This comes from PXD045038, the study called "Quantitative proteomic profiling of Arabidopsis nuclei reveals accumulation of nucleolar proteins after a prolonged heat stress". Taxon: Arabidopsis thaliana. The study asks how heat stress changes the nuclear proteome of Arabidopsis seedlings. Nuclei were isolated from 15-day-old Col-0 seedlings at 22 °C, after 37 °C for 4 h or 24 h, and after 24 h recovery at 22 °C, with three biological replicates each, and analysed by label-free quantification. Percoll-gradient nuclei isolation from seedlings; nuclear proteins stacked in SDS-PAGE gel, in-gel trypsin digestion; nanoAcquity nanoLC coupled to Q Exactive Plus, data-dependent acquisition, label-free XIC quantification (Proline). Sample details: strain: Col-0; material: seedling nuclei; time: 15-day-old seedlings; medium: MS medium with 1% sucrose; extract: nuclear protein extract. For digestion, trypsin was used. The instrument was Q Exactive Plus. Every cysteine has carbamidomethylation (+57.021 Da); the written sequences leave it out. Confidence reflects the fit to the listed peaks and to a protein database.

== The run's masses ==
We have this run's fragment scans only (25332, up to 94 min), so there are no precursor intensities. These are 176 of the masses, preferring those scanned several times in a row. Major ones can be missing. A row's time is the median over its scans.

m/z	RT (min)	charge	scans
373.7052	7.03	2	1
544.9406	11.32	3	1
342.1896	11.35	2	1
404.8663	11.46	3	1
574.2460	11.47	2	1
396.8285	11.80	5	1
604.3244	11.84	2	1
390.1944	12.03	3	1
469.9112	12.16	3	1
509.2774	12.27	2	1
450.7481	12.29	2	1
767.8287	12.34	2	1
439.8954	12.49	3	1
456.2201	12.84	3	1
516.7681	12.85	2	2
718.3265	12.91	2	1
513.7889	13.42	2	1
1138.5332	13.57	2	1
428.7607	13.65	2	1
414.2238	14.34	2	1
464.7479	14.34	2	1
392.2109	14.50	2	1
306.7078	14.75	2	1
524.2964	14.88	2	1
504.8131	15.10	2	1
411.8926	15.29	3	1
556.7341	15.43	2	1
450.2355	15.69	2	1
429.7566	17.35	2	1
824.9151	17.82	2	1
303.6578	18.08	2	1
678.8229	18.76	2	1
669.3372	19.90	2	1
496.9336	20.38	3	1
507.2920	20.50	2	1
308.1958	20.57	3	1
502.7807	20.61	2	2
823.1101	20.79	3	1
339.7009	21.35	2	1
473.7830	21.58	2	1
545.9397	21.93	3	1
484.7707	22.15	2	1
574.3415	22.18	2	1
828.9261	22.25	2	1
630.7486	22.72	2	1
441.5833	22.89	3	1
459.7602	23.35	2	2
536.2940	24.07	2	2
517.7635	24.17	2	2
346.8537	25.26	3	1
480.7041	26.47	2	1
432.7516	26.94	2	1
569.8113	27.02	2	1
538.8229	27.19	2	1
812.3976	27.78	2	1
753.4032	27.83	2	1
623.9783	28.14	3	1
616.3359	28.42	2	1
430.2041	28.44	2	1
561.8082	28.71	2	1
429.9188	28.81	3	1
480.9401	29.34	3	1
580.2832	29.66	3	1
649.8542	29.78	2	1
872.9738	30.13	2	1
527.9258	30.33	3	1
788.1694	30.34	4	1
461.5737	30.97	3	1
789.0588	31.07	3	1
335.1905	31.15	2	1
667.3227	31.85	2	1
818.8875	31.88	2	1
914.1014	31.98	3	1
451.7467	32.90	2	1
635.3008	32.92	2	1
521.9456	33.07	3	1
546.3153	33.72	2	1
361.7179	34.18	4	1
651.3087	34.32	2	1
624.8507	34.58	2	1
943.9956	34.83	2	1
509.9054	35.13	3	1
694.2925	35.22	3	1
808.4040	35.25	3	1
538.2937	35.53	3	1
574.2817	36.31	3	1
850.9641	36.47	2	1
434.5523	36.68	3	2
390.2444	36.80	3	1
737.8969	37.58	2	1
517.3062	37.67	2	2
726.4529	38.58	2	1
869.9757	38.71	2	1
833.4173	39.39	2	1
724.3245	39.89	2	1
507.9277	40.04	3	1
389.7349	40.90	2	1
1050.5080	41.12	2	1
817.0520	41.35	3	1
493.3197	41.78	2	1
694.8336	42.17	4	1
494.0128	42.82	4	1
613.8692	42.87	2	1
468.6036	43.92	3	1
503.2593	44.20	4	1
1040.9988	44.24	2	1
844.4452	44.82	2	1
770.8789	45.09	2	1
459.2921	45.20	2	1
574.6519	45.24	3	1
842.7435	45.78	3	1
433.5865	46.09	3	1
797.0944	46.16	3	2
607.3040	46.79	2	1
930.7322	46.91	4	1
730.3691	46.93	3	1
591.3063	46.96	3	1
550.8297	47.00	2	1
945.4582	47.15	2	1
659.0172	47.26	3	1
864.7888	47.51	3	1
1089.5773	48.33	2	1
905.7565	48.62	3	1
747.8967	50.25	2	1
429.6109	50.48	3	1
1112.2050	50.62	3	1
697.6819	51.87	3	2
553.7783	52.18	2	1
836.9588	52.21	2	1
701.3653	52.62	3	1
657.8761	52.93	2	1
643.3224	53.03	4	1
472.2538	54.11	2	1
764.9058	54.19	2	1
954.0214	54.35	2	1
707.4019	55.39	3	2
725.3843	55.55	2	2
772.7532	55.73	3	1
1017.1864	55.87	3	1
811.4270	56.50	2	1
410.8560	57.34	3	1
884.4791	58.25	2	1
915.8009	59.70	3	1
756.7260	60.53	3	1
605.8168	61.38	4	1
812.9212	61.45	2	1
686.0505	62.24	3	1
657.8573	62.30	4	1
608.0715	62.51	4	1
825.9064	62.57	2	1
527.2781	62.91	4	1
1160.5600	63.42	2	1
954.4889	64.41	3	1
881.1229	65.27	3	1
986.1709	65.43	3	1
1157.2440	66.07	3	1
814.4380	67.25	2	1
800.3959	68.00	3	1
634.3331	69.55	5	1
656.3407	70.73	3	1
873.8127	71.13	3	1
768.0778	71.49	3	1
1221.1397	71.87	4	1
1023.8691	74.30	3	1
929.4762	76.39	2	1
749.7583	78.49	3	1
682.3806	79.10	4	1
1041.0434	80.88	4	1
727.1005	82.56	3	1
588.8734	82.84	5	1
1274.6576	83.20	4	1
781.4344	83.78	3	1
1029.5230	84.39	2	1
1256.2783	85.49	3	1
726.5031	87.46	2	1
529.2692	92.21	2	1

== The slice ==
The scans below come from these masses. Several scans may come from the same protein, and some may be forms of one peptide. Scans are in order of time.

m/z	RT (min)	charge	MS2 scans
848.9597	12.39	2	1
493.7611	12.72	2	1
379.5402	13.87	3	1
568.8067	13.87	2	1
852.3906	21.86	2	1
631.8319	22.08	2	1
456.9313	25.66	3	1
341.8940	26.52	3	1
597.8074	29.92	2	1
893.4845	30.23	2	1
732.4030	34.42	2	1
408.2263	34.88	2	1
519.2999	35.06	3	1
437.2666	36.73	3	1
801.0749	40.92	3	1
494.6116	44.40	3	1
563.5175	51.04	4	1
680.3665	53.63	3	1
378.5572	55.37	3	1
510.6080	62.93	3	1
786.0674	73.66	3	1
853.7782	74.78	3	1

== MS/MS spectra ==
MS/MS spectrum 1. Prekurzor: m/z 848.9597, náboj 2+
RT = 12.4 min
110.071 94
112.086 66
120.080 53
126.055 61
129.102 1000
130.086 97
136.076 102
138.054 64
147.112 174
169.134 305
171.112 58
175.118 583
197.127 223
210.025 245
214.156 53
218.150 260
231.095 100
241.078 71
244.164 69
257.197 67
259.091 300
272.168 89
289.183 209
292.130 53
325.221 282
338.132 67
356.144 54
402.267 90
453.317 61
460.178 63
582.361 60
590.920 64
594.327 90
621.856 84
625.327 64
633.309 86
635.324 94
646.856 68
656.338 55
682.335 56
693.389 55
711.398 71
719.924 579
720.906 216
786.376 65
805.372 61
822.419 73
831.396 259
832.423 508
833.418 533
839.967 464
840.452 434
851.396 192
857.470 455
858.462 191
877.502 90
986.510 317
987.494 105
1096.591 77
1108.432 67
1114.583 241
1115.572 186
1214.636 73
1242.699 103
Best hit: EEPVKKEPETQLAAK
Confidence: 99%
Source protein: Large ribosomal subunit protein uL22z (RPL17A, Q93VI3) (or a close relative)
Marked peaks:
110.071 94 none
112.086 66 none
120.080 53 none
126.055 61 none
129.102 1000 y1-H2O+
130.086 97 y1-NH3+
136.076 102 none
138.054 64 none
147.112 174 y1+
169.134 305 none
171.112 58 none
175.118 583 none
197.127 223 none
210.025 245 none
214.156 53 none
218.150 260 y2+
231.095 100 a2+
241.078 71 b2-H2O+
244.164 69 none
257.197 67 none
259.091 300 b2+
272.168 89 none
289.183 209 y3+
292.130 53 none
325.221 282 PVK internal
338.132 67 b3-H2O+
356.144 54 b3+
402.267 90 y4+
453.317 61 PVKK internal
460.178 63 none
582.361 60 PVKKE internal
590.920 64 none
594.327 90 none
621.856 84 y11++
625.327 64 none
633.309 86 none
635.324 94 none
646.856 68 none
656.338 55 none
682.335 56 none
693.389 55 b6-H2O+
711.398 71 b6+
719.924 579 y13++
720.906 216 none
786.376 65 none
805.372 61 none
822.419 73 none
831.396 259 none
832.423 508 none
833.418 533 none
839.967 464 none
840.452 434 b7+
851.396 192 none
857.470 455 y8+
858.462 191 none
877.502 90 none
986.510 317 y9+
987.494 105 none
1096.591 77 y10-H2O+
1108.432 67 none
1114.583 241 none
1115.572 186 none
1214.636 73 none
1242.699 103 y11+

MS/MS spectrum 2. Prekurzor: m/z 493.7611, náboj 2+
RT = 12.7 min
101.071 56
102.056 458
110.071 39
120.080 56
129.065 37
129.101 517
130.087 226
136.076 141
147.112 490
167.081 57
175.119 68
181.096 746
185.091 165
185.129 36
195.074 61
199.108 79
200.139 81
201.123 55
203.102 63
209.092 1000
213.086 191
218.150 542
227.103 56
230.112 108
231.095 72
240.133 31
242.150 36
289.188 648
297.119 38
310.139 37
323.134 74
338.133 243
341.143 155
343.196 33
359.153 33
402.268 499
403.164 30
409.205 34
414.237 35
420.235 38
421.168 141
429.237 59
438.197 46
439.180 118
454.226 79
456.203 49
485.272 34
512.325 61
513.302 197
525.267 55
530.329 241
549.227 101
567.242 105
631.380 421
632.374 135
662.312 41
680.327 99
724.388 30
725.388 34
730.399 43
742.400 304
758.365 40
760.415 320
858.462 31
Against scan 1, the neutral mass is about 710.40 Da lighter. The peaks in common include that scan's y1+, y2+, y3+ and y4+.
Best hit: EPETQLAAK
Confidence: 99%
Source protein: Large ribosomal subunit protein uL22z (RPL17A, Q93VI3) (or a close relative)
Marked peaks:
101.071 56 imm(Q)
102.056 458 a1+
110.071 39 none
120.080 56 none
129.065 37 none
129.101 517 y1-H2O+
130.087 226 y1-NH3+
136.076 141 none
147.112 490 y1+
167.081 57 none
175.119 68 none
181.096 746 none
185.091 165 none
185.129 36 LA internal
195.074 61 none
199.108 79 a2+
200.139 81 y2-H2O+
201.123 55 y2-NH3+
203.102 63 ET-CO internal
209.092 1000 b2-H2O+
213.086 191 ET-H2O internal
218.150 542 y2+
227.103 56 b2+
230.112 108 TQ internal
231.095 72 ET internal
240.133 31 none
242.150 36 QL internal
289.188 648 y3+
297.119 38 none
310.139 37 none
323.134 74 none
338.133 243 b3-H2O+
341.143 155 ETQ-H2O internal
343.196 33 TQL internal
359.153 33 ETQ internal
402.268 499 y4+
403.164 30 none
409.205 34 none
414.237 35 TQLA internal
420.235 38 y8-H2O++
421.168 141 none
429.237 59 y8++
438.197 46 none
439.180 118 b4-H2O+
454.226 79 none
456.203 49 none
485.272 34 none
512.325 61 none
513.302 197 y5-NH3+
525.267 55 none
530.329 241 y5+
549.227 101 none
567.242 105 b5-H2O+
631.380 421 y6+
632.374 135 none
662.312 41 none
680.327 99 b6-H2O+
724.388 30 none
725.388 34 none
730.399 43 none
742.400 304 y7-H2O+
758.365 40 none
760.415 320 y7+
858.462 31 none

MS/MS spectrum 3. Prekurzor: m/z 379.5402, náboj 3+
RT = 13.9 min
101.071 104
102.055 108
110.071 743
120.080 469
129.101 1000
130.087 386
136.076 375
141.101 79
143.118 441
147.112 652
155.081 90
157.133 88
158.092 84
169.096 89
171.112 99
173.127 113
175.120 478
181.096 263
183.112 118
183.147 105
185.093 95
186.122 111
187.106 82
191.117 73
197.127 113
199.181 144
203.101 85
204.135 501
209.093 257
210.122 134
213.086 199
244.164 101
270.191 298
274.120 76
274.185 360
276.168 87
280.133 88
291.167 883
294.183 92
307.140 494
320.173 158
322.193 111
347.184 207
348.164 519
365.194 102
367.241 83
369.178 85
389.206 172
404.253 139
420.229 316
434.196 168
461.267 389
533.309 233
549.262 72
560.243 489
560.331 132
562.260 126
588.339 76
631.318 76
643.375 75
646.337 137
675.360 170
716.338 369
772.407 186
Best hit: QVHPDVGISGK
Confidence: 99%
Source protein: Histone H2B.4 (At2g37470, Q9ZUS0)
Marked peaks:
101.071 104 a1+
102.055 108 none
110.071 743 imm(H)
120.080 469 none
129.101 1000 y1-H2O+
130.087 386 y1-NH3+
136.076 375 none
141.101 79 none
143.118 441 GI-CO internal
147.112 652 y1+
155.081 90 none
157.133 88 none
158.092 84 none
169.096 89 none
171.112 99 GI internal
173.127 113 none
175.120 478 none
181.096 263 none
183.112 118 none
183.147 105 none
185.093 95 PD-CO internal
186.122 111 y2-H2O+
187.106 82 y2-NH3+
191.117 73 none
197.127 113 none
199.181 144 none
203.101 85 none
204.135 501 y2+
209.093 257 none
210.122 134 b2-H2O+
213.086 199 PD internal
244.164 101 none
270.191 298 none
274.120 76 none
274.185 360 none
276.168 87 none
280.133 88 b5-H2O++
291.167 883 y3+
294.183 92 none
307.140 494 none
320.173 158 none
322.193 111 none
347.184 207 b3-H2O+
348.164 519 b3-NH3+
365.194 102 b3+
367.241 83 none
369.178 85 PDVG internal
389.206 172 none
404.253 139 y4+
420.229 316 none
434.196 168 none
461.267 389 y5+
533.309 233 none
549.262 72 none
560.243 489 b5-NH3+
560.331 132 y6+
562.260 126 none
588.339 76 none
631.318 76 none
643.375 75 none
646.337 137 none
675.360 170 y7+
716.338 369 b7-NH3+
772.407 186 y8+

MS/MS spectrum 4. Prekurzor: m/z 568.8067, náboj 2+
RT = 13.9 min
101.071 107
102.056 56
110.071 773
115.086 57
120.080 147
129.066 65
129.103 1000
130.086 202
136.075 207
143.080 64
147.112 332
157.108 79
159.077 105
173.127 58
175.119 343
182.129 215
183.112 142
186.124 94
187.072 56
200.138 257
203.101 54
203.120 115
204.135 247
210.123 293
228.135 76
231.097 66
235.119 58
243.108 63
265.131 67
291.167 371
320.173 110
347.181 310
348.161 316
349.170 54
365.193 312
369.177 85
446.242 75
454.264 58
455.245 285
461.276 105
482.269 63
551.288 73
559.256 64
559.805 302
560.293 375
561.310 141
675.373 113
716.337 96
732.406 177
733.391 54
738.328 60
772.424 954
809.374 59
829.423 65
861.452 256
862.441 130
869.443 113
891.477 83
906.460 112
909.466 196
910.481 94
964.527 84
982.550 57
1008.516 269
The same neutral mass as scan 3, at another charge and at about the same time. Shared peaks include scan 3's b3+, y1+, y2+, y3+, y5+, y7+ and y8+.
Best hit: QVHPDVGISGK
Confidence: 99%
Source protein: Histone H2B.4 (At2g37470, Q9ZUS0)
Marked peaks:
101.071 107 a1+
102.056 56 none
110.071 773 imm(H)
115.086 57 none
120.080 147 none
129.066 65 none
129.103 1000 y1-H2O+
130.086 202 y1-NH3+
136.075 207 none
143.080 64 none
147.112 332 y1+
157.108 79 none
159.077 105 none
173.127 58 none
175.119 343 none
182.129 215 none
183.112 142 none
186.124 94 y2-H2O+
187.072 56 none
200.138 257 a2+
203.101 54 none
203.120 115 none
204.135 247 y2+
210.123 293 b2-H2O+
228.135 76 b2+
231.097 66 none
235.119 58 HP internal
243.108 63 none
265.131 67 none
291.167 371 y3+
320.173 110 none
347.181 310 b3-H2O+
348.161 316 b3-NH3+
349.170 54 none
365.193 312 b3+
369.177 85 PDVG internal
446.242 75 y9-H2O++
454.264 58 none
455.245 285 y9++
461.276 105 y5+
482.269 63 none
551.288 73 none
559.256 64 b5-H2O+
559.805 302 prec-H2O++
560.293 375 prec-NH3++
561.310 141 none
675.373 113 y7+
716.337 96 b7-NH3+
732.406 177 none
733.391 54 none
738.328 60 none
772.424 954 y8+
809.374 59 none
829.423 65 b8-NH3+
861.452 256 none
862.441 130 none
869.443 113 none
891.477 83 y9-H2O+
906.460 112 none
909.466 196 none
910.481 94 none
964.527 84 none
982.550 57 none
1008.516 269 none

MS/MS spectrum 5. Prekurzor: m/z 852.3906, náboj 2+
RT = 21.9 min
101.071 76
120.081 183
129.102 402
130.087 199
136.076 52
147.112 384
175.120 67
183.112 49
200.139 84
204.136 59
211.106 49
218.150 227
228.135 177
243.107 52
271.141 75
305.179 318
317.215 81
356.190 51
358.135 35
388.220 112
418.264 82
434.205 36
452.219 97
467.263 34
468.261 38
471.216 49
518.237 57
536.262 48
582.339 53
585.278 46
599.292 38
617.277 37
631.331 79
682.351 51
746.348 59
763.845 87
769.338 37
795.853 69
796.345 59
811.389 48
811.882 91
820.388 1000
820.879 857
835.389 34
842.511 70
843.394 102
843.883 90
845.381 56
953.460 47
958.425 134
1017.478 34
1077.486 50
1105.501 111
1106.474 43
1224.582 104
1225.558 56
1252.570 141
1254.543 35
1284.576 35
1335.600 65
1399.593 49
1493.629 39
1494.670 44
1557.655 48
Best hit: INQDTDRDFFM(+15.99)SAK
Confidence: 99%
Source protein: ATP-dependent Clp protease proteolytic subunit 5, chloroplastic (CLPP5, Q9S834)
Marked peaks:
101.071 76 imm(Q)
120.081 183 imm(F)
129.102 402 y1-H2O+
130.087 199 y1-NH3+
136.076 52 none
147.112 384 y1+
175.120 67 none
183.112 49 none
200.139 84 a2+
204.136 59 none
211.106 49 b2-NH3+
218.150 227 y2+
228.135 177 b2+
243.107 52 none
271.141 75 none
305.179 318 y3+
317.215 81 none
356.190 51 b3+
358.135 35 NQD internal
388.220 112 y4-CH4SO+
418.264 82 none
434.205 36 y4-H2O+
452.219 97 y4+
467.263 34 none
468.261 38 none
471.216 49 b4+
518.237 57 none
536.262 48 none
582.339 53 none
585.278 46 y10-CH4SO++
599.292 38 y5+
617.277 37 y10++
631.331 79 none
682.351 51 y6-CH4SO+
746.348 59 y6+
763.845 87 y13-CH4SO++
769.338 37 none
795.853 69 y13++
796.345 59 none
811.389 48 none
811.882 91 none
820.388 1000 prec-CH4SO++
820.879 857 none
835.389 34 none
842.511 70 none
843.394 102 b7+
843.883 90 prec-NH3++
845.381 56 none
953.460 47 none
958.425 134 b8+
1017.478 34 y8+
1077.486 50 none
1105.501 111 b9+
1106.474 43 none
1224.582 104 none
1225.558 56 none
1252.570 141 b10+
1254.543 35 none
1284.576 35 y11-CH4SO+
1335.600 65 b11-CH4SO+
1399.593 49 b11+
1493.629 39 none
1494.670 44 none
1557.655 48 b13+

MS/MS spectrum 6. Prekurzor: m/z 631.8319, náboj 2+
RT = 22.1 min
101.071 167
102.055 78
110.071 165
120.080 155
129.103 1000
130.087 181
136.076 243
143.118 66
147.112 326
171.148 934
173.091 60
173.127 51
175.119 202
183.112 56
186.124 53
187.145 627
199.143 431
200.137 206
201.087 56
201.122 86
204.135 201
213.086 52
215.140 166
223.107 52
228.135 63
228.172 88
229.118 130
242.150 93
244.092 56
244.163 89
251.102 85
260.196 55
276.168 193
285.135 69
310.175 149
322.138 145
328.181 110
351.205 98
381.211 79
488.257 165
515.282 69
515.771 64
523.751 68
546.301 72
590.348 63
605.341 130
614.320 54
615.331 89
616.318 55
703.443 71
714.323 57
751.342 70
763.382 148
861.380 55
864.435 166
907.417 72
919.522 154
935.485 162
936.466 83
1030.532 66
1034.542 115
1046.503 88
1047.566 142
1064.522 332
Best hit: VVEATFQHFGK
Confidence: 99%
Source protein: Peroxisomal 2,4-dienoyl-CoA reductase [(3E)-enoyl-CoA-producing] (At3g12800, Q9LTV6)
Marked peaks:
101.071 167 imm(Q)
102.055 78 imm(E)
110.071 165 imm(H)
120.080 155 imm(F)
129.103 1000 y1-H2O+
130.087 181 y1-NH3+
136.076 243 none
143.118 66 none
147.112 326 y1+
171.148 934 a2+
173.091 60 AT internal
173.127 51 none
175.119 202 none
183.112 56 none
186.124 53 y2-H2O+
187.145 627 none
199.143 431 b2+
200.137 206 none
201.087 56 EA internal
201.122 86 VE-CO internal
204.135 201 y2+
213.086 52 none
215.140 166 none
223.107 52 none
228.135 63 none
228.172 88 none
229.118 130 VE internal
242.150 93 none
244.092 56 none
244.163 89 none
251.102 85 none
260.196 55 none
276.168 193 none
285.135 69 HF internal
310.175 149 b3-H2O+
322.138 145 none
328.181 110 b3+
351.205 98 y3+
381.211 79 b4-H2O+
488.257 165 y4+
515.282 69 none
515.771 64 none
523.751 68 y9-H2O++
546.301 72 none
590.348 63 none
605.341 130 none
614.320 54 none
615.331 89 none
616.318 55 y5+
703.443 71 none
714.323 57 none
751.342 70 none
763.382 148 y6+
861.380 55 none
864.435 166 y7+
907.417 72 none
919.522 154 none
935.485 162 y8+
936.466 83 none
1030.532 66 none
1034.542 115 none
1046.503 88 y9-H2O+
1047.566 142 none
1064.522 332 y9+

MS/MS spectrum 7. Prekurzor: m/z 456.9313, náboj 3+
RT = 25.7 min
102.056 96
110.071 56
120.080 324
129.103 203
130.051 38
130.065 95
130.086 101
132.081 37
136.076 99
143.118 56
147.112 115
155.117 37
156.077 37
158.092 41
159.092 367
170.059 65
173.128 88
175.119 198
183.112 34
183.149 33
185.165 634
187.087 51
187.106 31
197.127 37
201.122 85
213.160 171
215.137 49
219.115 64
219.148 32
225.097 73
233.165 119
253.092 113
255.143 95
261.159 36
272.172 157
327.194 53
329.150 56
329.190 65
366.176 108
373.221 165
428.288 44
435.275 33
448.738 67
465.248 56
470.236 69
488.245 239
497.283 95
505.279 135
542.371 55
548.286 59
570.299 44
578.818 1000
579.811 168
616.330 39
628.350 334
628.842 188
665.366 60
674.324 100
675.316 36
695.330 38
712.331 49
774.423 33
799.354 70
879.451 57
Best hit: IVFLNERPQPR
Confidence: 99%
Source protein: At1g21000/F9H16_1 (At1g21000, Q93V70)
Marked peaks:
102.056 96 imm(E)
110.071 56 none
120.080 324 imm(F)
129.103 203 none
130.051 38 none
130.065 95 none
130.086 101 none
132.081 37 none
136.076 99 none
143.118 56 none
147.112 115 none
155.117 37 none
156.077 37 none
158.092 41 y1-NH3+
159.092 367 none
170.059 65 none
173.128 88 none
175.119 198 y1+
183.112 34 none
183.149 33 none
185.165 634 a2+
187.087 51 none
187.106 31 none
197.127 37 none
201.122 85 none
213.160 171 b2+
215.137 49 none
219.115 64 none
219.148 32 none
225.097 73 none
233.165 119 FL-CO internal
253.092 113 none
255.143 95 y2-NH3+
261.159 36 FL internal
272.172 157 y2+
327.194 53 y5++
329.150 56 none
329.190 65 none
366.176 108 none
373.221 165 none
428.288 44 none
435.275 33 none
448.738 67 y7++
465.248 56 none
470.236 69 none
488.245 239 none
497.283 95 y4+
505.279 135 y8++
542.371 55 none
548.286 59 none
570.299 44 y9-NH3++
578.818 1000 y9++
579.811 168 none
616.330 39 none
628.350 334 y10++
628.842 188 none
665.366 60 none
674.324 100 none
675.316 36 none
695.330 38 none
712.331 49 none
774.423 33 none
799.354 70 none
879.451 57 y7-NH3+

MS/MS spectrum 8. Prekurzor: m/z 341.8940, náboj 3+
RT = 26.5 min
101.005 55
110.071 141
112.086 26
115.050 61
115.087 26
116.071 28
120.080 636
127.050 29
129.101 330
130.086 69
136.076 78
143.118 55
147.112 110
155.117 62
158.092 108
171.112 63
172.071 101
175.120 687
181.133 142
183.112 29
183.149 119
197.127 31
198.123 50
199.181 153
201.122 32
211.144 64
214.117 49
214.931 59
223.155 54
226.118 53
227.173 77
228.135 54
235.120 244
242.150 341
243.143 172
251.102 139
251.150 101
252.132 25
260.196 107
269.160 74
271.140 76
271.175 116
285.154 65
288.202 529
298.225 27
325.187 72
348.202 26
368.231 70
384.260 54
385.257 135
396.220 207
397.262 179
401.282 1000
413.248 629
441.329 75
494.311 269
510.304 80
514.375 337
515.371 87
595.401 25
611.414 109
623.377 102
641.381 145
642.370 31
Best hit: KVNAPLLLR
Confidence: 99%
Source protein: S-formylglutathione hydrolase (SFGH, Q8LAS8)
Marked peaks:
101.005 55 none
110.071 141 none
112.086 26 imm(R-NH3)
115.050 61 none
115.087 26 none
116.071 28 none
120.080 636 none
127.050 29 none
129.101 330 none
130.086 69 none
136.076 78 none
143.118 55 none
147.112 110 none
155.117 62 none
158.092 108 y1-NH3+
171.112 63 none
172.071 101 none
175.120 687 y1+
181.133 142 none
183.112 29 none
183.149 119 none
197.127 31 none
198.123 50 b4-H2O++
199.181 153 LL-CO internal
201.122 32 none
211.144 64 b2-NH3+
214.117 49 VN internal
214.931 59 none
223.155 54 none
226.118 53 none
227.173 77 LL internal
228.135 54 none
235.120 244 none
242.150 341 none
243.143 172 none
251.102 139 none
251.150 101 none
252.132 25 none
260.196 107 none
269.160 74 none
271.140 76 none
271.175 116 y2-NH3+
285.154 65 VNA internal
288.202 529 y2+
298.225 27 none
325.187 72 b3-NH3+
348.202 26 none
368.231 70 none
384.260 54 y3-NH3+
385.257 135 none
396.220 207 b4-NH3+
397.262 179 none
401.282 1000 y3+
413.248 629 b4+
441.329 75 none
494.311 269 none
510.304 80 b5+
514.375 337 y4+
515.371 87 none
595.401 25 none
611.414 109 y5+
623.377 102 b6+
641.381 145 none
642.370 31 none

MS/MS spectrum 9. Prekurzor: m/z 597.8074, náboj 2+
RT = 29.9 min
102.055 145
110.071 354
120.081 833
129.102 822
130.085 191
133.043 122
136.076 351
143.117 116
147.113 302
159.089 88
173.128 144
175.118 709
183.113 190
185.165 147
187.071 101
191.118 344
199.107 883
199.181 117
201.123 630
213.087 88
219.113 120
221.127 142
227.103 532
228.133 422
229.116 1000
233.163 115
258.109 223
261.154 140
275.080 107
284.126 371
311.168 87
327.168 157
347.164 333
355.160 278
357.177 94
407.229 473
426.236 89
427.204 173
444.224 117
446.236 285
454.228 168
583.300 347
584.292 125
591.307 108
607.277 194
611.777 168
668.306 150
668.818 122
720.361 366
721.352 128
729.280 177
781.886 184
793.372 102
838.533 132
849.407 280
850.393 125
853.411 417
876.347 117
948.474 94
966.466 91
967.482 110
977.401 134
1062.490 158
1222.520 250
Best hit: VELPDAYPYK
Confidence: 90%
Source protein: Ubiquitin-conjugating enzyme E2 4 (UBC4, P42748) (or a close relative)
Marked peaks:
102.055 145 imm(E)
110.071 354 none
120.081 833 none
129.102 822 y1-H2O+
130.085 191 y1-NH3+
133.043 122 none
136.076 351 imm(Y)
143.117 116 none
147.113 302 y1+
159.089 88 none
173.128 144 none
175.118 709 none
183.113 190 none
185.165 147 none
187.071 101 none
191.118 344 none
199.107 883 none
199.181 117 none
201.123 630 a2+
213.087 88 none
219.113 120 none
221.127 142 none
227.103 532 none
228.133 422 none
229.116 1000 b2+
233.163 115 none
258.109 223 none
261.154 140 none
275.080 107 none
284.126 371 PDA internal
311.168 87 none
327.168 157 none
347.164 333 none
355.160 278 none
357.177 94 none
407.229 473 y3+
426.236 89 none
427.204 173 y7++
444.224 117 none
446.236 285 none
454.228 168 none
583.300 347 none
584.292 125 none
591.307 108 none
607.277 194 none
611.777 168 none
668.306 150 none
668.818 122 none
720.361 366 none
721.352 128 none
729.280 177 none
781.886 184 none
793.372 102 none
838.533 132 none
849.407 280 none
850.393 125 none
853.411 417 y7+
876.347 117 none
948.474 94 y8-H2O+
966.466 91 none
967.482 110 none
977.401 134 none
1062.490 158 none
1222.520 250 none

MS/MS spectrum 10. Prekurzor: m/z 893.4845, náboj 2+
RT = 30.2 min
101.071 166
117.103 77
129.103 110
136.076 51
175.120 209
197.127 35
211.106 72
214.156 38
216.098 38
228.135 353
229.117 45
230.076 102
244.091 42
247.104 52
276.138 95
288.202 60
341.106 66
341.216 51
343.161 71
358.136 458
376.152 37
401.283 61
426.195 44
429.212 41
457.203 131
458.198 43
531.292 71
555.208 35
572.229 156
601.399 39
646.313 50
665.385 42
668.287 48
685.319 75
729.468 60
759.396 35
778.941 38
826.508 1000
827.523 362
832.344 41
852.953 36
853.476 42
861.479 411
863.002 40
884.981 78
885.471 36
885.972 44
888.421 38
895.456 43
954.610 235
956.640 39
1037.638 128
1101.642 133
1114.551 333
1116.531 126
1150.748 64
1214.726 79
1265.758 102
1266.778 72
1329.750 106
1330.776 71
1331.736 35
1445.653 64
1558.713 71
Best hit: NDQVDLM(+15.99)KPGATVILR
Confidence: 99%
Source protein: Uncharacterized protein At4g28440 (At4g28440, O49453)
Marked peaks:
101.071 166 imm(Q)
117.103 77 none
129.103 110 none
136.076 51 none
175.120 209 y1+
197.127 35 none
211.106 72 none
214.156 38 none
216.098 38 DQ-CO internal
228.135 353 QV internal
229.117 45 DL internal
230.076 102 b2+
244.091 42 DQ internal
247.104 52 none
276.138 95 M(+15.99)K internal
288.202 60 y2+
341.106 66 b3-NH3+
341.216 51 none
343.161 71 DQV internal
358.136 458 b3+
376.152 37 DLM(+15.99) internal
401.283 61 y3+
426.195 44 none
429.212 41 a4+
457.203 131 b4+
458.198 43 none
531.292 71 none
555.208 35 b5-NH3+
572.229 156 b5+
601.399 39 y5+
646.313 50 none
665.385 42 y12++
668.287 48 b6-NH3+
685.319 75 b6+
729.468 60 y7+
759.396 35 none
778.941 38 y14++
826.508 1000 y8+
827.523 362 none
832.344 41 b7+
852.953 36 none
853.476 42 none
861.479 411 prec-CH4SO++
863.002 40 none
884.981 78 prec-NH3++
885.471 36 none
885.972 44 none
888.421 38 none
895.456 43 none
954.610 235 y9+
956.640 39 none
1037.638 128 y10-CH4SO+
1101.642 133 y10+
1114.551 333 none
1116.531 126 none
1150.748 64 none
1214.726 79 y11+
1265.758 102 y12-CH4SO+
1266.778 72 none
1329.750 106 y12+
1330.776 71 none
1331.736 35 none
1445.653 64 none
1558.713 71 none

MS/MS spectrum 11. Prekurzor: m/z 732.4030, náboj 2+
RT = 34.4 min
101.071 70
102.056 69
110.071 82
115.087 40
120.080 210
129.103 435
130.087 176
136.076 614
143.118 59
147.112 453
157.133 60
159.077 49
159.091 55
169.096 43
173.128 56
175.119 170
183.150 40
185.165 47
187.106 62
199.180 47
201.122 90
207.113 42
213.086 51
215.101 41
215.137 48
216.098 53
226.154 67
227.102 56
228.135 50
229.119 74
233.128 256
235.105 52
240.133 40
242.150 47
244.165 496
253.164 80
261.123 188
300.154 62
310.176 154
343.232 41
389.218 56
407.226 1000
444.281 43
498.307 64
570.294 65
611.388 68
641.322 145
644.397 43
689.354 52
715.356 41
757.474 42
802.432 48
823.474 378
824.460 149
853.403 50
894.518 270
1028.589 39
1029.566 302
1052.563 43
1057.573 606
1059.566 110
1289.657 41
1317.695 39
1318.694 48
Compared with scan 9, the neutral mass is about 269.19 Da heavier. The peaks in common include scan 9's y1+, y3+ and y7+. Moved by the same mass: that scan's b2+ to 498.307 (b4+ here).
Best hit: IRVELPDAYPYK
Confidence: 99%
Source protein: Ubiquitin-conjugating enzyme E2 4 (UBC4, P42748) (or a close relative)
Marked peaks:
101.071 70 none
102.056 69 imm(E)
110.071 82 none
115.087 40 none
120.080 210 none
129.103 435 y1-H2O+
130.087 176 y1-NH3+
136.076 614 imm(Y)
143.118 59 none
147.112 453 y1+
157.133 60 none
159.077 49 none
159.091 55 none
169.096 43 none
173.128 56 none
175.119 170 none
183.150 40 none
185.165 47 none
187.106 62 none
199.180 47 none
201.122 90 VE-CO internal
207.113 42 none
213.086 51 PD internal
215.101 41 none
215.137 48 none
216.098 53 none
226.154 67 none
227.102 56 none
228.135 50 none
229.119 74 VE internal
233.128 256 YP-CO internal
235.105 52 none
240.133 40 none
242.150 47 none
244.165 496 none
253.164 80 b2-NH3+
261.123 188 YP internal
300.154 62 none
310.176 154 y2+
343.232 41 none
389.218 56 y3-H2O+
407.226 1000 y3+
444.281 43 none
498.307 64 b4+
570.294 65 y4+
611.388 68 b5+
641.322 145 y5+
644.397 43 none
689.354 52 none
715.356 41 none
757.474 42 none
802.432 48 none
823.474 378 b7+
824.460 149 none
853.403 50 y7+
894.518 270 b8+
1028.589 39 none
1029.566 302 none
1052.563 43 none
1057.573 606 b9+
1059.566 110 none
1289.657 41 none
1317.695 39 b11+
1318.694 48 b11+ isotope

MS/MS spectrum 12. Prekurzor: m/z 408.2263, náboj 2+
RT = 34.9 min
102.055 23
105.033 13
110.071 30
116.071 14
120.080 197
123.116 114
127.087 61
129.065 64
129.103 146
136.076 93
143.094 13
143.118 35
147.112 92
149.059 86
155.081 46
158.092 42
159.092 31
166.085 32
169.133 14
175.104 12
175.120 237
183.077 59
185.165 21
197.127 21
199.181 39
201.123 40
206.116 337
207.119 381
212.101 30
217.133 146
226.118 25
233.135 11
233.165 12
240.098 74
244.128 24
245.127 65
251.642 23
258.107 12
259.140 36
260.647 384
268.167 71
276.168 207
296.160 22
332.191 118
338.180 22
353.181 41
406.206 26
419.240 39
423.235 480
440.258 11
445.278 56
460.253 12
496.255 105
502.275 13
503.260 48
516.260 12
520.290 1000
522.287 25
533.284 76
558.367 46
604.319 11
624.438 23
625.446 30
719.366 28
Best hit: (-17.03)-QAIPFTR
Confidence: 99%
Source protein: Large ribosomal subunit protein uL22z (RPL17A, Q93VI3) (or a close relative)
Marked peaks:
102.055 23 none
105.033 13 none
110.071 30 none
116.071 14 none
120.080 197 imm(F)
123.116 114 none
127.087 61 none
129.065 64 none
129.103 146 none
136.076 93 none
143.094 13 none
143.118 35 none
147.112 92 none
149.059 86 none
155.081 46 a2+
158.092 42 y1-NH3+
159.092 31 none
166.085 32 none
169.133 14 none
175.104 12 none
175.120 237 y1+
183.077 59 b2+
185.165 21 none
197.127 21 none
199.181 39 none
201.123 40 none
206.116 337 none
207.119 381 none
212.101 30 none
217.133 146 PF-CO internal
226.118 25 none
233.135 11 none
233.165 12 none
240.098 74 none
244.128 24 none
245.127 65 PF internal
251.642 23 y4-H2O++
258.107 12 none
259.140 36 y2-NH3+
260.647 384 y4++
268.167 71 a3+
276.168 207 y2+
296.160 22 b3+
332.191 118 none
338.180 22 none
353.181 41 none
406.206 26 y3-NH3+
419.240 39 none
423.235 480 y3+
440.258 11 none
445.278 56 none
460.253 12 none
496.255 105 none
502.275 13 y4-H2O+
503.260 48 y4-NH3+
516.260 12 none
520.290 1000 y4+
522.287 25 none
533.284 76 none
558.367 46 none
604.319 11 none
624.438 23 none
625.446 30 none
719.366 28 none

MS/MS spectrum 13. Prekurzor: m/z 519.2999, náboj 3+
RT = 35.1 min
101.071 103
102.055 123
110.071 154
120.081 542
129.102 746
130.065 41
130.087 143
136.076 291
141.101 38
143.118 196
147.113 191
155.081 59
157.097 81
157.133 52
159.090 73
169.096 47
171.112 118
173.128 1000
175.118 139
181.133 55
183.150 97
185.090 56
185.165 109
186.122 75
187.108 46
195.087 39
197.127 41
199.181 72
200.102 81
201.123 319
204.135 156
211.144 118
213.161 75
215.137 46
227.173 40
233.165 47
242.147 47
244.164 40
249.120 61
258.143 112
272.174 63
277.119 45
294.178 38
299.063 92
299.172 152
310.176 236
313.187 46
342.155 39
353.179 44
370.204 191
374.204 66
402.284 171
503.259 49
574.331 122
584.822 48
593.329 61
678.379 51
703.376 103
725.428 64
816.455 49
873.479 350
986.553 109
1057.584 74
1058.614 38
Best hit: SLGIQAIGLEGDVRK
Confidence: 99%
Source protein: Peroxisomal 2,4-dienoyl-CoA reductase [(3E)-enoyl-CoA-producing] (At3g12800, Q9LTV6)
Marked peaks:
101.071 103 imm(Q)
102.055 123 imm(E)
110.071 154 none
120.081 542 none
129.102 746 y1-H2O+
130.065 41 none
130.087 143 y1-NH3+
136.076 291 none
141.101 38 none
143.118 196 none
147.113 191 y1+
155.081 59 none
157.097 81 none
157.133 52 none
159.090 73 none
169.096 47 none
171.112 118 none
173.128 1000 a2+
175.118 139 none
181.133 55 none
183.150 97 none
185.090 56 none
185.165 109 none
186.122 75 none
187.108 46 none
195.087 39 none
197.127 41 none
199.181 72 none
200.102 81 none
201.123 319 b2+
204.135 156 none
211.144 118 none
213.161 75 none
215.137 46 none
227.173 40 none
233.165 47 none
242.147 47 none
244.164 40 none
249.120 61 none
258.143 112 b3+
272.174 63 none
277.119 45 none
294.178 38 none
299.063 92 none
299.172 152 GIQ internal
310.176 236 none
313.187 46 IQA internal
342.155 39 none
353.179 44 none
370.204 191 GIQA internal
374.204 66 none
402.284 171 y3+
503.259 49 none
574.331 122 y5+
584.822 48 y11-NH3++
593.329 61 y11++
678.379 51 y13++
703.376 103 y6+
725.428 64 none
816.455 49 y7+
873.479 350 y8+
986.553 109 y9+
1057.584 74 y10+
1058.614 38 none

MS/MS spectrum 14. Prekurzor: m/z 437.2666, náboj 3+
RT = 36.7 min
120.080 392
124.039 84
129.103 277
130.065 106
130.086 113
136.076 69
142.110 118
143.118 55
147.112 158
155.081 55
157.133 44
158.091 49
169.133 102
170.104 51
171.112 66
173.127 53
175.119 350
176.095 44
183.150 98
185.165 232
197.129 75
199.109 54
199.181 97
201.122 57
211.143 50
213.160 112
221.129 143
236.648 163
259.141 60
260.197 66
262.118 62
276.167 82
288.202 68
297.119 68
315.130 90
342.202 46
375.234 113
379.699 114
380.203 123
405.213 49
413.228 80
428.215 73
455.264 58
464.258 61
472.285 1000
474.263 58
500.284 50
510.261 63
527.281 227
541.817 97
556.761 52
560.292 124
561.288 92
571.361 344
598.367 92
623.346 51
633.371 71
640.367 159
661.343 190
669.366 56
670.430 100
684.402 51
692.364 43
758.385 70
Best hit: VIEANIVVPVTR
Confidence: 99%
Source protein: Uncharacterized protein At4g28440 (At4g28440, O49453)
Marked peaks:
120.080 392 none
124.039 84 none
129.103 277 none
130.065 106 none
130.086 113 none
136.076 69 none
142.110 118 none
143.118 55 none
147.112 158 none
155.081 55 none
157.133 44 none
158.091 49 y1-NH3+
169.133 102 VP-CO internal
170.104 51 none
171.112 66 none
173.127 53 VT-CO internal
175.119 350 y1+
176.095 44 none
183.150 98 none
185.165 232 a2+
197.129 75 VP internal
199.109 54 none
199.181 97 none
201.122 57 VT internal
211.143 50 none
213.160 112 b2+
221.129 143 none
236.648 163 y4++
259.141 60 y2-NH3+
260.197 66 none
262.118 62 none
276.167 82 y2+
288.202 68 none
297.119 68 EAN-H2O internal
315.130 90 EAN internal
342.202 46 b3+
375.234 113 y3+
379.699 114 none
380.203 123 none
405.213 49 none
413.228 80 none
428.215 73 IEAN internal
455.264 58 y4-NH3+
464.258 61 none
472.285 1000 y4+
474.263 58 none
500.284 50 none
510.261 63 b5-NH3+
527.281 227 b5+
541.817 97 none
556.761 52 none
560.292 124 none
561.288 92 none
571.361 344 y5+
598.367 92 none
623.346 51 b6-NH3+
633.371 71 none
640.367 159 b6+
661.343 190 none
669.366 56 none
670.430 100 y6+
684.402 51 none
692.364 43 none
758.385 70 none

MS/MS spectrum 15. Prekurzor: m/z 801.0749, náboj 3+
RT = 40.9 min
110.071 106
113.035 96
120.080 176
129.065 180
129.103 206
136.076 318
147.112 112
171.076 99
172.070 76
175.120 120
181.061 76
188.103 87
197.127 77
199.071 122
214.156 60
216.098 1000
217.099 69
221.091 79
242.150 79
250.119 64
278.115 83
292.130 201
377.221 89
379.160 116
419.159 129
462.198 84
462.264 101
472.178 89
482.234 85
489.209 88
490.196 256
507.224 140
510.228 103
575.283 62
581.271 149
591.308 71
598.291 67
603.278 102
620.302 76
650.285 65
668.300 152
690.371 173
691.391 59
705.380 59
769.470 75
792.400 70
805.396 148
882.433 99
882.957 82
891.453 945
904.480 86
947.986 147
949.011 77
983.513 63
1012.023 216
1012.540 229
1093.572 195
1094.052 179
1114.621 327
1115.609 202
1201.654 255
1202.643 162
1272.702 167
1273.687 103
Best hit: TNYGAIPTSSHASPLVDVESLSR
Confidence: 99%
Source protein: PRA1 family protein F3 (PRA1F3, Q9LIC6)
Marked peaks:
110.071 106 imm(H)
113.035 96 none
120.080 176 none
129.065 180 GA internal
129.103 206 none
136.076 318 imm(Y)
147.112 112 none
171.076 99 none
172.070 76 none
175.120 120 y1+
181.061 76 none
188.103 87 a2+
197.127 77 none
199.071 122 b2-NH3+
214.156 60 none
216.098 1000 b2+
217.099 69 b2+ isotope
221.091 79 YG internal
242.150 79 GAI internal
250.119 64 NY-CO internal
278.115 83 NY internal
292.130 201 YGA internal
377.221 89 none
379.160 116 b3+
419.159 129 b4-NH3+
462.198 84 none
462.264 101 y4+
472.178 89 none
482.234 85 none
489.209 88 b5-H2O+
490.196 256 b5-NH3+
507.224 140 b5+
510.228 103 PTSSH internal
575.283 62 none
581.271 149 none
591.308 71 y5+
598.291 67 none
603.278 102 b6-NH3+
620.302 76 b6+
650.285 65 none
668.300 152 none
690.371 173 y6+
691.391 59 none
705.380 59 y13++
769.470 75 none
792.400 70 y15++
805.396 148 y7+
882.433 99 y17-H2O++
882.957 82 y17-NH3++
891.453 945 y17++
904.480 86 y8+
947.986 147 y18++
949.011 77 none
983.513 63 y19++
1012.023 216 y20++
1012.540 229 none
1093.572 195 y21++
1094.052 179 none
1114.621 327 y10+
1115.609 202 none
1201.654 255 y11+
1202.643 162 none
1272.702 167 y12+
1273.687 103 none

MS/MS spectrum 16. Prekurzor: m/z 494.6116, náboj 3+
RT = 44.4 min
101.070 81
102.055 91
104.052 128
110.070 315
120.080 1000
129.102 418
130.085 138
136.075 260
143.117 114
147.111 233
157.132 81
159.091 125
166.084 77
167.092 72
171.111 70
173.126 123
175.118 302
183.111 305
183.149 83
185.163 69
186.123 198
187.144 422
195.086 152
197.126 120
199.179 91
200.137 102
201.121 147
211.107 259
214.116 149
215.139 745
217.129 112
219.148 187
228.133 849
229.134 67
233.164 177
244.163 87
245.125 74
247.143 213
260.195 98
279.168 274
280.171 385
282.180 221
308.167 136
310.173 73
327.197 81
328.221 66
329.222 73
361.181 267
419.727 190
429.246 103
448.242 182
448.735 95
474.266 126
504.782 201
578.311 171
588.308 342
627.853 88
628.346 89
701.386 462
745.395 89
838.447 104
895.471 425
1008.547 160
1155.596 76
Best hit: LNVFLGHLNLGER
Confidence: 99%
Source protein: Uncharacterized protein T31B5_60 (T31B5_60, Q9LYV2)
Marked peaks:
101.070 81 none
102.055 91 imm(E)
104.052 128 none
110.070 315 imm(H)
120.080 1000 imm(F)
129.102 418 none
130.085 138 none
136.075 260 none
143.117 114 LG-CO internal
147.111 233 none
157.132 81 none
159.091 125 none
166.084 77 none
167.092 72 GH-CO internal
171.111 70 LG internal
173.126 123 none
175.118 302 y1+
183.111 305 none
183.149 83 none
185.163 69 none
186.123 198 NV-CO internal
187.144 422 none
195.086 152 GH internal
197.126 120 none
199.179 91 none
200.137 102 a2+
201.121 147 none
211.107 259 b2-NH3+
214.116 149 NV internal
215.139 745 none
217.129 112 none
219.148 187 VF-CO internal
228.133 849 b2+
229.134 67 none
233.164 177 none
244.163 87 none
245.125 74 none
247.143 213 VF internal
260.195 98 none
279.168 274 none
280.171 385 none
282.180 221 none
308.167 136 LGH internal
310.173 73 b3-NH3+
327.197 81 b3+
328.221 66 none
329.222 73 none
361.181 267 y3+
419.727 190 y7++
429.246 103 none
448.242 182 y8++
448.735 95 none
474.266 126 b4+
504.782 201 b9++
578.311 171 y10++
588.308 342 y5+
627.853 88 y11++
628.346 89 none
701.386 462 y6+
745.395 89 none
838.447 104 y7+
895.471 425 y8+
1008.547 160 b9+
1155.596 76 none

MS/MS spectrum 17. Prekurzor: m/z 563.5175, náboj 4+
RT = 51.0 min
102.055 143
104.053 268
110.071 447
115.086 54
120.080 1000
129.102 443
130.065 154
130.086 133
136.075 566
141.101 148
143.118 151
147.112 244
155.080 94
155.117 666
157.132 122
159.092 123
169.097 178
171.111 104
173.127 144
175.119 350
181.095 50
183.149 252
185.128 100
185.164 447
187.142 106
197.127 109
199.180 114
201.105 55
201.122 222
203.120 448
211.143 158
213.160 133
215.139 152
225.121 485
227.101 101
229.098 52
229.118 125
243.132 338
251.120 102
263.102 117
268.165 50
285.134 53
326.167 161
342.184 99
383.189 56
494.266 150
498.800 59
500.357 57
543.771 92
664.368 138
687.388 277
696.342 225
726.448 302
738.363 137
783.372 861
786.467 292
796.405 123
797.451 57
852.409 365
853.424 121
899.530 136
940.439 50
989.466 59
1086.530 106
Best hit: VMFDFHSMGLPHGVSDAFTR
Confidence: 90%
Source protein: PRA1 family protein F3 (PRA1F3, Q9LIC6)
Marked peaks:
102.055 143 none
104.053 268 imm(M)
110.071 447 imm(H)
115.086 54 none
120.080 1000 imm(F)
129.102 443 none
130.065 154 none
130.086 133 none
136.075 566 none
141.101 148 none
143.118 151 none
147.112 244 none
155.080 94 none
155.117 666 none
157.132 122 none
159.092 123 none
169.097 178 none
171.111 104 none
173.127 144 none
175.119 350 y1+
181.095 50 none
183.149 252 none
185.128 100 none
185.164 447 none
187.142 106 none
197.127 109 none
199.180 114 none
201.105 55 none
201.122 222 none
203.120 448 a2+
211.143 158 none
213.160 133 none
215.139 152 none
225.121 485 none
227.101 101 none
229.098 52 none
229.118 125 none
243.132 338 none
251.120 102 none
263.102 117 none
268.165 50 GLP internal
285.134 53 none
326.167 161 none
342.184 99 none
383.189 56 none
494.266 150 y4+
498.800 59 none
500.357 57 none
543.771 92 y10++
664.368 138 none
687.388 277 none
696.342 225 y6+
726.448 302 none
738.363 137 none
783.372 861 none
786.467 292 none
796.405 123 none
797.451 57 none
852.409 365 y8+
853.424 121 none
899.530 136 none
940.439 50 none
989.466 59 y9+
1086.530 106 y10+

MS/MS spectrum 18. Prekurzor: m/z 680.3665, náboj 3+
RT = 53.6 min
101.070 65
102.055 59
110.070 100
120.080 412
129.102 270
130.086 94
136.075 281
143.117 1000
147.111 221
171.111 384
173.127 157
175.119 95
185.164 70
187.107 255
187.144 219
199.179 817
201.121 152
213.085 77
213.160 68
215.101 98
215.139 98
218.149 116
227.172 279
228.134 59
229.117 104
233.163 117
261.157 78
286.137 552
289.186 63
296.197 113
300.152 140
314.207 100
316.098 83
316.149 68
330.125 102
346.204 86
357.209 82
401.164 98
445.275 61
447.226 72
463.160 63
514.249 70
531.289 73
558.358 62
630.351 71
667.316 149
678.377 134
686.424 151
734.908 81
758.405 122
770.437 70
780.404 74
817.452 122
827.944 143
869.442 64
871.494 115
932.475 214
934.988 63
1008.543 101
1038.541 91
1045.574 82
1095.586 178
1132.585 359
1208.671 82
Best hit: GLDVDALFISHIQVNQAAK
Confidence: 99%
Source protein: Large ribosomal subunit protein uL22z (RPL17A, Q93VI3) (or a close relative)
Marked peaks:
101.070 65 imm(Q)
102.055 59 none
110.070 100 imm(H)
120.080 412 imm(F)
129.102 270 y1-H2O+
130.086 94 y1-NH3+
136.075 281 none
143.117 1000 a2+
147.111 221 y1+
171.111 384 b2+
173.127 157 none
175.119 95 none
185.164 70 none
187.107 255 DV-CO internal
187.144 219 none
199.179 817 none
201.121 152 y2-NH3+
213.085 77 none
213.160 68 none
215.101 98 DV internal
215.139 98 none
218.149 116 y2+
227.172 279 none
228.134 59 QV internal
229.117 104 LD internal
233.163 117 LF-CO internal
261.157 78 LF internal
286.137 552 b3+
289.186 63 y3+
296.197 113 none
300.152 140 DAL internal
314.207 100 none
316.098 83 none
316.149 68 none
330.125 102 DVD internal
346.204 86 none
357.209 82 none
401.164 98 DVDA internal
445.275 61 none
447.226 72 none
463.160 63 none
514.249 70 y5-NH3+
531.289 73 y5+
558.358 62 none
630.351 71 y6+
667.316 149 none
678.377 134 y12++
686.424 151 none
734.908 81 y13++
758.405 122 y7+
770.437 70 y14++
780.404 74 none
817.452 122 none
827.944 143 y15++
869.442 64 none
871.494 115 y8+
932.475 214 none
934.988 63 y17++
1008.543 101 y9+
1038.541 91 none
1045.574 82 none
1095.586 178 y10+
1132.585 359 none
1208.671 82 y11+
Probably co-isolated: LISLDMGALVAGAK (2+, m/z 679.89): b2+ 227.172, b3+ 314.207, y4+ 346.204, y5+ 445.275, y6+ 558.358, y9+ 817.452, y10+ 932.475

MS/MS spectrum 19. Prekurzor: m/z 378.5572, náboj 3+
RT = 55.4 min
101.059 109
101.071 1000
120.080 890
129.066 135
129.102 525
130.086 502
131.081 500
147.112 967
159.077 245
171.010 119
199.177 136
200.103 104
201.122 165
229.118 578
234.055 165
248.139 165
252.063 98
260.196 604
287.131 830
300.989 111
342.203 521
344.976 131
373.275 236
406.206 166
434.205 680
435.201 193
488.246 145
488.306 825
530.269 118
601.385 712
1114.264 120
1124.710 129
Best hit: SAQFVLDLLK
Confidence: 99%
Source protein: Large ribosomal subunit protein uL22z (RPL17A, Q93VI3) (or a close relative)
Marked peaks:
101.059 109 none
101.071 1000 imm(Q)
120.080 890 imm(F)
129.066 135 none
129.102 525 y1-H2O+
130.086 502 y1-NH3+
131.081 500 a2+
147.112 967 y1+
159.077 245 b2+
171.010 119 none
199.177 136 none
200.103 104 AQ internal
201.122 165 LD-CO internal
229.118 578 LD internal
234.055 165 none
248.139 165 none
252.063 98 none
260.196 604 y2+
287.131 830 b3+
300.989 111 none
342.203 521 LDL internal
344.976 131 none
373.275 236 y3+
406.206 166 a4+
434.205 680 b4+
435.201 193 none
488.246 145 none
488.306 825 y4+
530.269 118 none
601.385 712 y5+
1114.264 120 none
1124.710 129 none

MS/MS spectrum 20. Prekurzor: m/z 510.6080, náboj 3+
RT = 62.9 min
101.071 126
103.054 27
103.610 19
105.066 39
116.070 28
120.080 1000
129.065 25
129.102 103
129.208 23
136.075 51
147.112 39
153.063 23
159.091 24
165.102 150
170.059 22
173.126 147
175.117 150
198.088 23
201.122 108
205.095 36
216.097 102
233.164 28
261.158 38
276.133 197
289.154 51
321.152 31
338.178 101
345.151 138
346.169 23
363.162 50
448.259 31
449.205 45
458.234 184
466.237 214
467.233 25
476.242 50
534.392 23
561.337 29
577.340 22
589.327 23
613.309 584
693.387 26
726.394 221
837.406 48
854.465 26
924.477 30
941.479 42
Best hit: FQSIISQLFQYR
Confidence: 99%
Source protein: ATP-dependent Clp protease proteolytic subunit 5, chloroplastic (CLPP5, Q9S834)
Marked peaks:
101.071 126 imm(Q)
103.054 27 none
103.610 19 none
105.066 39 none
116.070 28 none
120.080 1000 imm(F)
129.065 25 none
129.102 103 none
129.208 23 none
136.075 51 imm(Y)
147.112 39 none
153.063 23 none
159.091 24 none
165.102 150 none
170.059 22 none
173.126 147 SI-CO internal
175.117 150 y1+
198.088 23 none
201.122 108 SI internal
205.095 36 none
216.097 102 QS internal
233.164 28 LF-CO internal
261.158 38 LF internal
276.133 197 b2+
289.154 51 none
321.152 31 y2-NH3+
338.178 101 y2+
345.151 138 b3-H2O+
346.169 23 none
363.162 50 b3+
448.259 31 none
449.205 45 y3-NH3+
458.234 184 b4-H2O+
466.237 214 y3+
467.233 25 none
476.242 50 b4+
534.392 23 none
561.337 29 a5+
577.340 22 none
589.327 23 b5+
613.309 584 y4+
693.387 26 none
726.394 221 y5+
837.406 48 y6-NH3+
854.465 26 y6+
924.477 30 none
941.479 42 y7+

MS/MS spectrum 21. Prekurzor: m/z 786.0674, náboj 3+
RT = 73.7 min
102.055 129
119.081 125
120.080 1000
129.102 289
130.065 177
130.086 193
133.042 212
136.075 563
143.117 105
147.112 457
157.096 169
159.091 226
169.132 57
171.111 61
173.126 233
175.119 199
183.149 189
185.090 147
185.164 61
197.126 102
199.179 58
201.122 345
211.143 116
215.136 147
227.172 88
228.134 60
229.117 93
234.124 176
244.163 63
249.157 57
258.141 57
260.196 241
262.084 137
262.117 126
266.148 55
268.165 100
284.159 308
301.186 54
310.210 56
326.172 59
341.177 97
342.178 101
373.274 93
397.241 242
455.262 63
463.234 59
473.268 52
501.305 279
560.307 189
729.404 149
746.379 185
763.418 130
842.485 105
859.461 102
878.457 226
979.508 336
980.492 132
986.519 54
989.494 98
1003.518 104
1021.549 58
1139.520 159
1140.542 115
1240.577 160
Best hit: SPVLYWLSGLTCTDENFIIK
Confidence: 99%
Source protein: S-formylglutathione hydrolase (SFGH, Q8LAS8)
Marked peaks:
102.055 129 imm(E)
119.081 125 none
120.080 1000 imm(F)
129.102 289 y1-H2O+
130.065 177 none
130.086 193 y1-NH3+
133.042 212 imm(C(cam))
136.075 563 imm(Y)
143.117 105 GL-CO internal
147.112 457 y1+
157.096 169 a2+
159.091 226 imm(W)
169.132 57 PV-CO internal
171.111 61 GL internal
173.126 233 LS-CO internal
175.119 199 none
183.149 189 none
185.090 147 b2+
185.164 61 none
197.126 102 PV internal
199.179 58 II-CO internal
201.122 345 LS internal
211.143 116 none
215.136 147 LT internal
227.172 88 II internal
228.134 60 none
229.117 93 none
234.124 176 NF-CO internal
244.163 63 none
249.157 57 none
258.141 57 LSG internal
260.196 241 y2+
262.084 137 TC internal
262.117 126 NF internal
266.148 55 b3-H2O+
268.165 100 none
284.159 308 b3+
301.186 54 none
310.210 56 PVL internal
326.172 59 none
341.177 97 none
342.178 101 none
373.274 93 y3+
397.241 242 b4+
455.262 63 none
463.234 59 LYW internal
473.268 52 none
501.305 279 none
560.307 189 b5+
729.404 149 none
746.379 185 b6+
763.418 130 y6+
842.485 105 none
859.461 102 b7+
878.457 226 y7+
979.508 336 y8+
980.492 132 y16++
986.519 54 none
989.494 98 none
1003.518 104 b9+
1021.549 58 none
1139.520 159 y9+
1140.542 115 none
1240.577 160 y10+

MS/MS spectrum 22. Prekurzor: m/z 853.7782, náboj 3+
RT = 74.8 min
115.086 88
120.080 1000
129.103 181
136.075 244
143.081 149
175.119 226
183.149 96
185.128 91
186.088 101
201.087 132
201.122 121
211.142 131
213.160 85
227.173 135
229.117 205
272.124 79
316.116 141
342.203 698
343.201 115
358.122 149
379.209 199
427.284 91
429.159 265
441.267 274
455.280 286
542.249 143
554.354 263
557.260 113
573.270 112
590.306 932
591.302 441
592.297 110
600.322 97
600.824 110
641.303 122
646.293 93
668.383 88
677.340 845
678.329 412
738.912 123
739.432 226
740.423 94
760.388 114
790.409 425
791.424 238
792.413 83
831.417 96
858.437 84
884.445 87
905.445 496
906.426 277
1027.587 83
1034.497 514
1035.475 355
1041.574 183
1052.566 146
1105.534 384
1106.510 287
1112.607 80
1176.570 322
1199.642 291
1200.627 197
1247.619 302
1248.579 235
Best hit: LDILVNAAAGNFLAAAEDLSPNGFR
Confidence: 70%
Could also be: IDILVNAAAGNFLAAAEDLSPNGFR - 25%
I/L variants: identical fragment masses.
Source protein: Peroxisomal 2,4-dienoyl-CoA reductase [(3E)-enoyl-CoA-producing] (At3g12800, Q9LTV6)
Marked peaks (best match):
115.086 88 AA-CO internal
120.080 1000 imm(F)
129.103 181 none
136.075 244 none
143.081 149 AA internal
175.119 226 y1+
183.149 96 none
185.128 91 LA internal
186.088 101 NA internal
201.087 132 AE internal
201.122 121 a2+
211.142 131 none
213.160 85 LV internal
227.173 135 IL internal
229.117 205 b2+
272.124 79 AAE internal
316.116 141 AED internal
342.203 698 b3+
343.201 115 none
358.122 149 none
379.209 199 y3+
427.284 91 none
429.159 265 none
441.267 274 none
455.280 286 b4+
542.249 143 none
554.354 263 b5+
557.260 113 none
573.270 112 y5-NH3+
590.306 932 y5+
591.302 441 none
592.297 110 none
600.322 97 none
600.824 110 none
641.303 122 none
646.293 93 none
668.383 88 none
677.340 845 y6+
678.329 412 none
738.912 123 none
739.432 226 b7+
740.423 94 none
760.388 114 none
790.409 425 y7+
791.424 238 none
792.413 83 none
831.417 96 none
858.437 84 none
884.445 87 none
905.445 496 y8+
906.426 277 none
1027.587 83 none
1034.497 514 y9+
1035.475 355 none
1041.574 183 none
1052.566 146 b11+
1105.534 384 y10+
1106.510 287 none
1112.607 80 none
1176.570 322 y11+
1199.642 291 b12+
1200.627 197 none
1247.619 302 y12+
1248.579 235 none

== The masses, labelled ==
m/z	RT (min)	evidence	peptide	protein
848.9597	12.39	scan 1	EEPVKKEPETQLAAK	RPL17A (or a close relative)
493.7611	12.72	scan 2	EPETQLAAK	RPL17A (or a close relative)
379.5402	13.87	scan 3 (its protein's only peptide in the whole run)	QVHPDVGISGK	At2g37470 (rests on one peptide)
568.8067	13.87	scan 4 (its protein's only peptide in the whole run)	QVHPDVGISGK	At2g37470 (rests on one peptide)
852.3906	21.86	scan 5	INQDTDRDFFM(+15.99)SAK	CLPP5
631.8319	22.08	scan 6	VVEATFQHFGK	At3g12800
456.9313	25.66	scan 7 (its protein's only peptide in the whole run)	IVFLNERPQPR	At1g21000/F9H16_1 (Q93V70) (rests on one peptide)
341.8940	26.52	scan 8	KVNAPLLLR	SFGH
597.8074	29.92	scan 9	VELPDAYPYK	UBC4 (or a close relative)
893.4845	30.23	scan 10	NDQVDLM(+15.99)KPGATVILR	At4g28440
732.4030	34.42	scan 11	IRVELPDAYPYK	UBC4 (or a close relative)
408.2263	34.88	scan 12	(-17.03)-QAIPFTR	RPL17A (or a close relative)
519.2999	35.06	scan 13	SLGIQAIGLEGDVRK	At3g12800
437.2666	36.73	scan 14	VIEANIVVPVTR	At4g28440
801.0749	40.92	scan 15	TNYGAIPTSSHASPLVDVESLSR	PRA1F3
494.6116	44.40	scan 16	LNVFLGHLNLGER	Uncharacterized protein T31B5_60 (Q9LYV2)
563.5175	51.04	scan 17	VMFDFHSMGLPHGVSDAFTR	PRA1F3
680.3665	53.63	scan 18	GLDVDALFISHIQVNQAAK	RPL17A (or a close relative)
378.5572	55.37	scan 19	SAQFVLDLLK	RPL17A (or a close relative)
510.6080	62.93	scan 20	FQSIISQLFQYR	CLPP5
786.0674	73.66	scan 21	SPVLYWLSGLTCTDENFIIK	SFGH
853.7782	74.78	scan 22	LDILVNAAAGNFLAAAEDLSPNGFR (I or L uncertain)	At3g12800

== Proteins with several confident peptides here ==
- Scans 1, 2, 12, 18 and 19: 5 peptides of Large ribosomal subunit protein uL22z (RPL17A, Q93VI3). These scans cover residues 56-62, 88-97, 107-125 and 155-169 of its 176 residues. Each could also come from a close relative.
- Scans 5 and 20: 2 peptides of ATP-dependent Clp protease proteolytic subunit 5, chloroplastic (CLPP5, Q9S834). These scans cover residues 112-123 and 260-273 of its 298 residues.
- Scans 6, 13 and 22: 3 peptides of Peroxisomal 2,4-dienoyl-CoA reductase [(3E)-enoyl-CoA-producing] (At3g12800, Q9LTV6). These scans cover residues 58-72 and 79-114 of its 298 residues.
- Scans 8 and 21: 2 peptides of S-formylglutathione hydrolase (SFGH, Q8LAS8). These scans cover residues 48-67 and 247-255 of its 284 residues.
- Scans 9 and 11: 2 peptides of Ubiquitin-conjugating enzyme E2 4 (UBC4, P42748). These scans cover residues 51-62 of its 187 residues. Each could also come from a close relative.
- Scans 10 and 14: 2 peptides of Uncharacterized protein At4g28440 (At4g28440, O49453). These scans cover residues 41-52 and 87-102 of its 153 residues.
- Scans 15 and 17: 2 peptides of PRA1 family protein F3 (PRA1F3, Q9LIC6). These scans cover residues 2-24 and 41-60 of its 188 residues.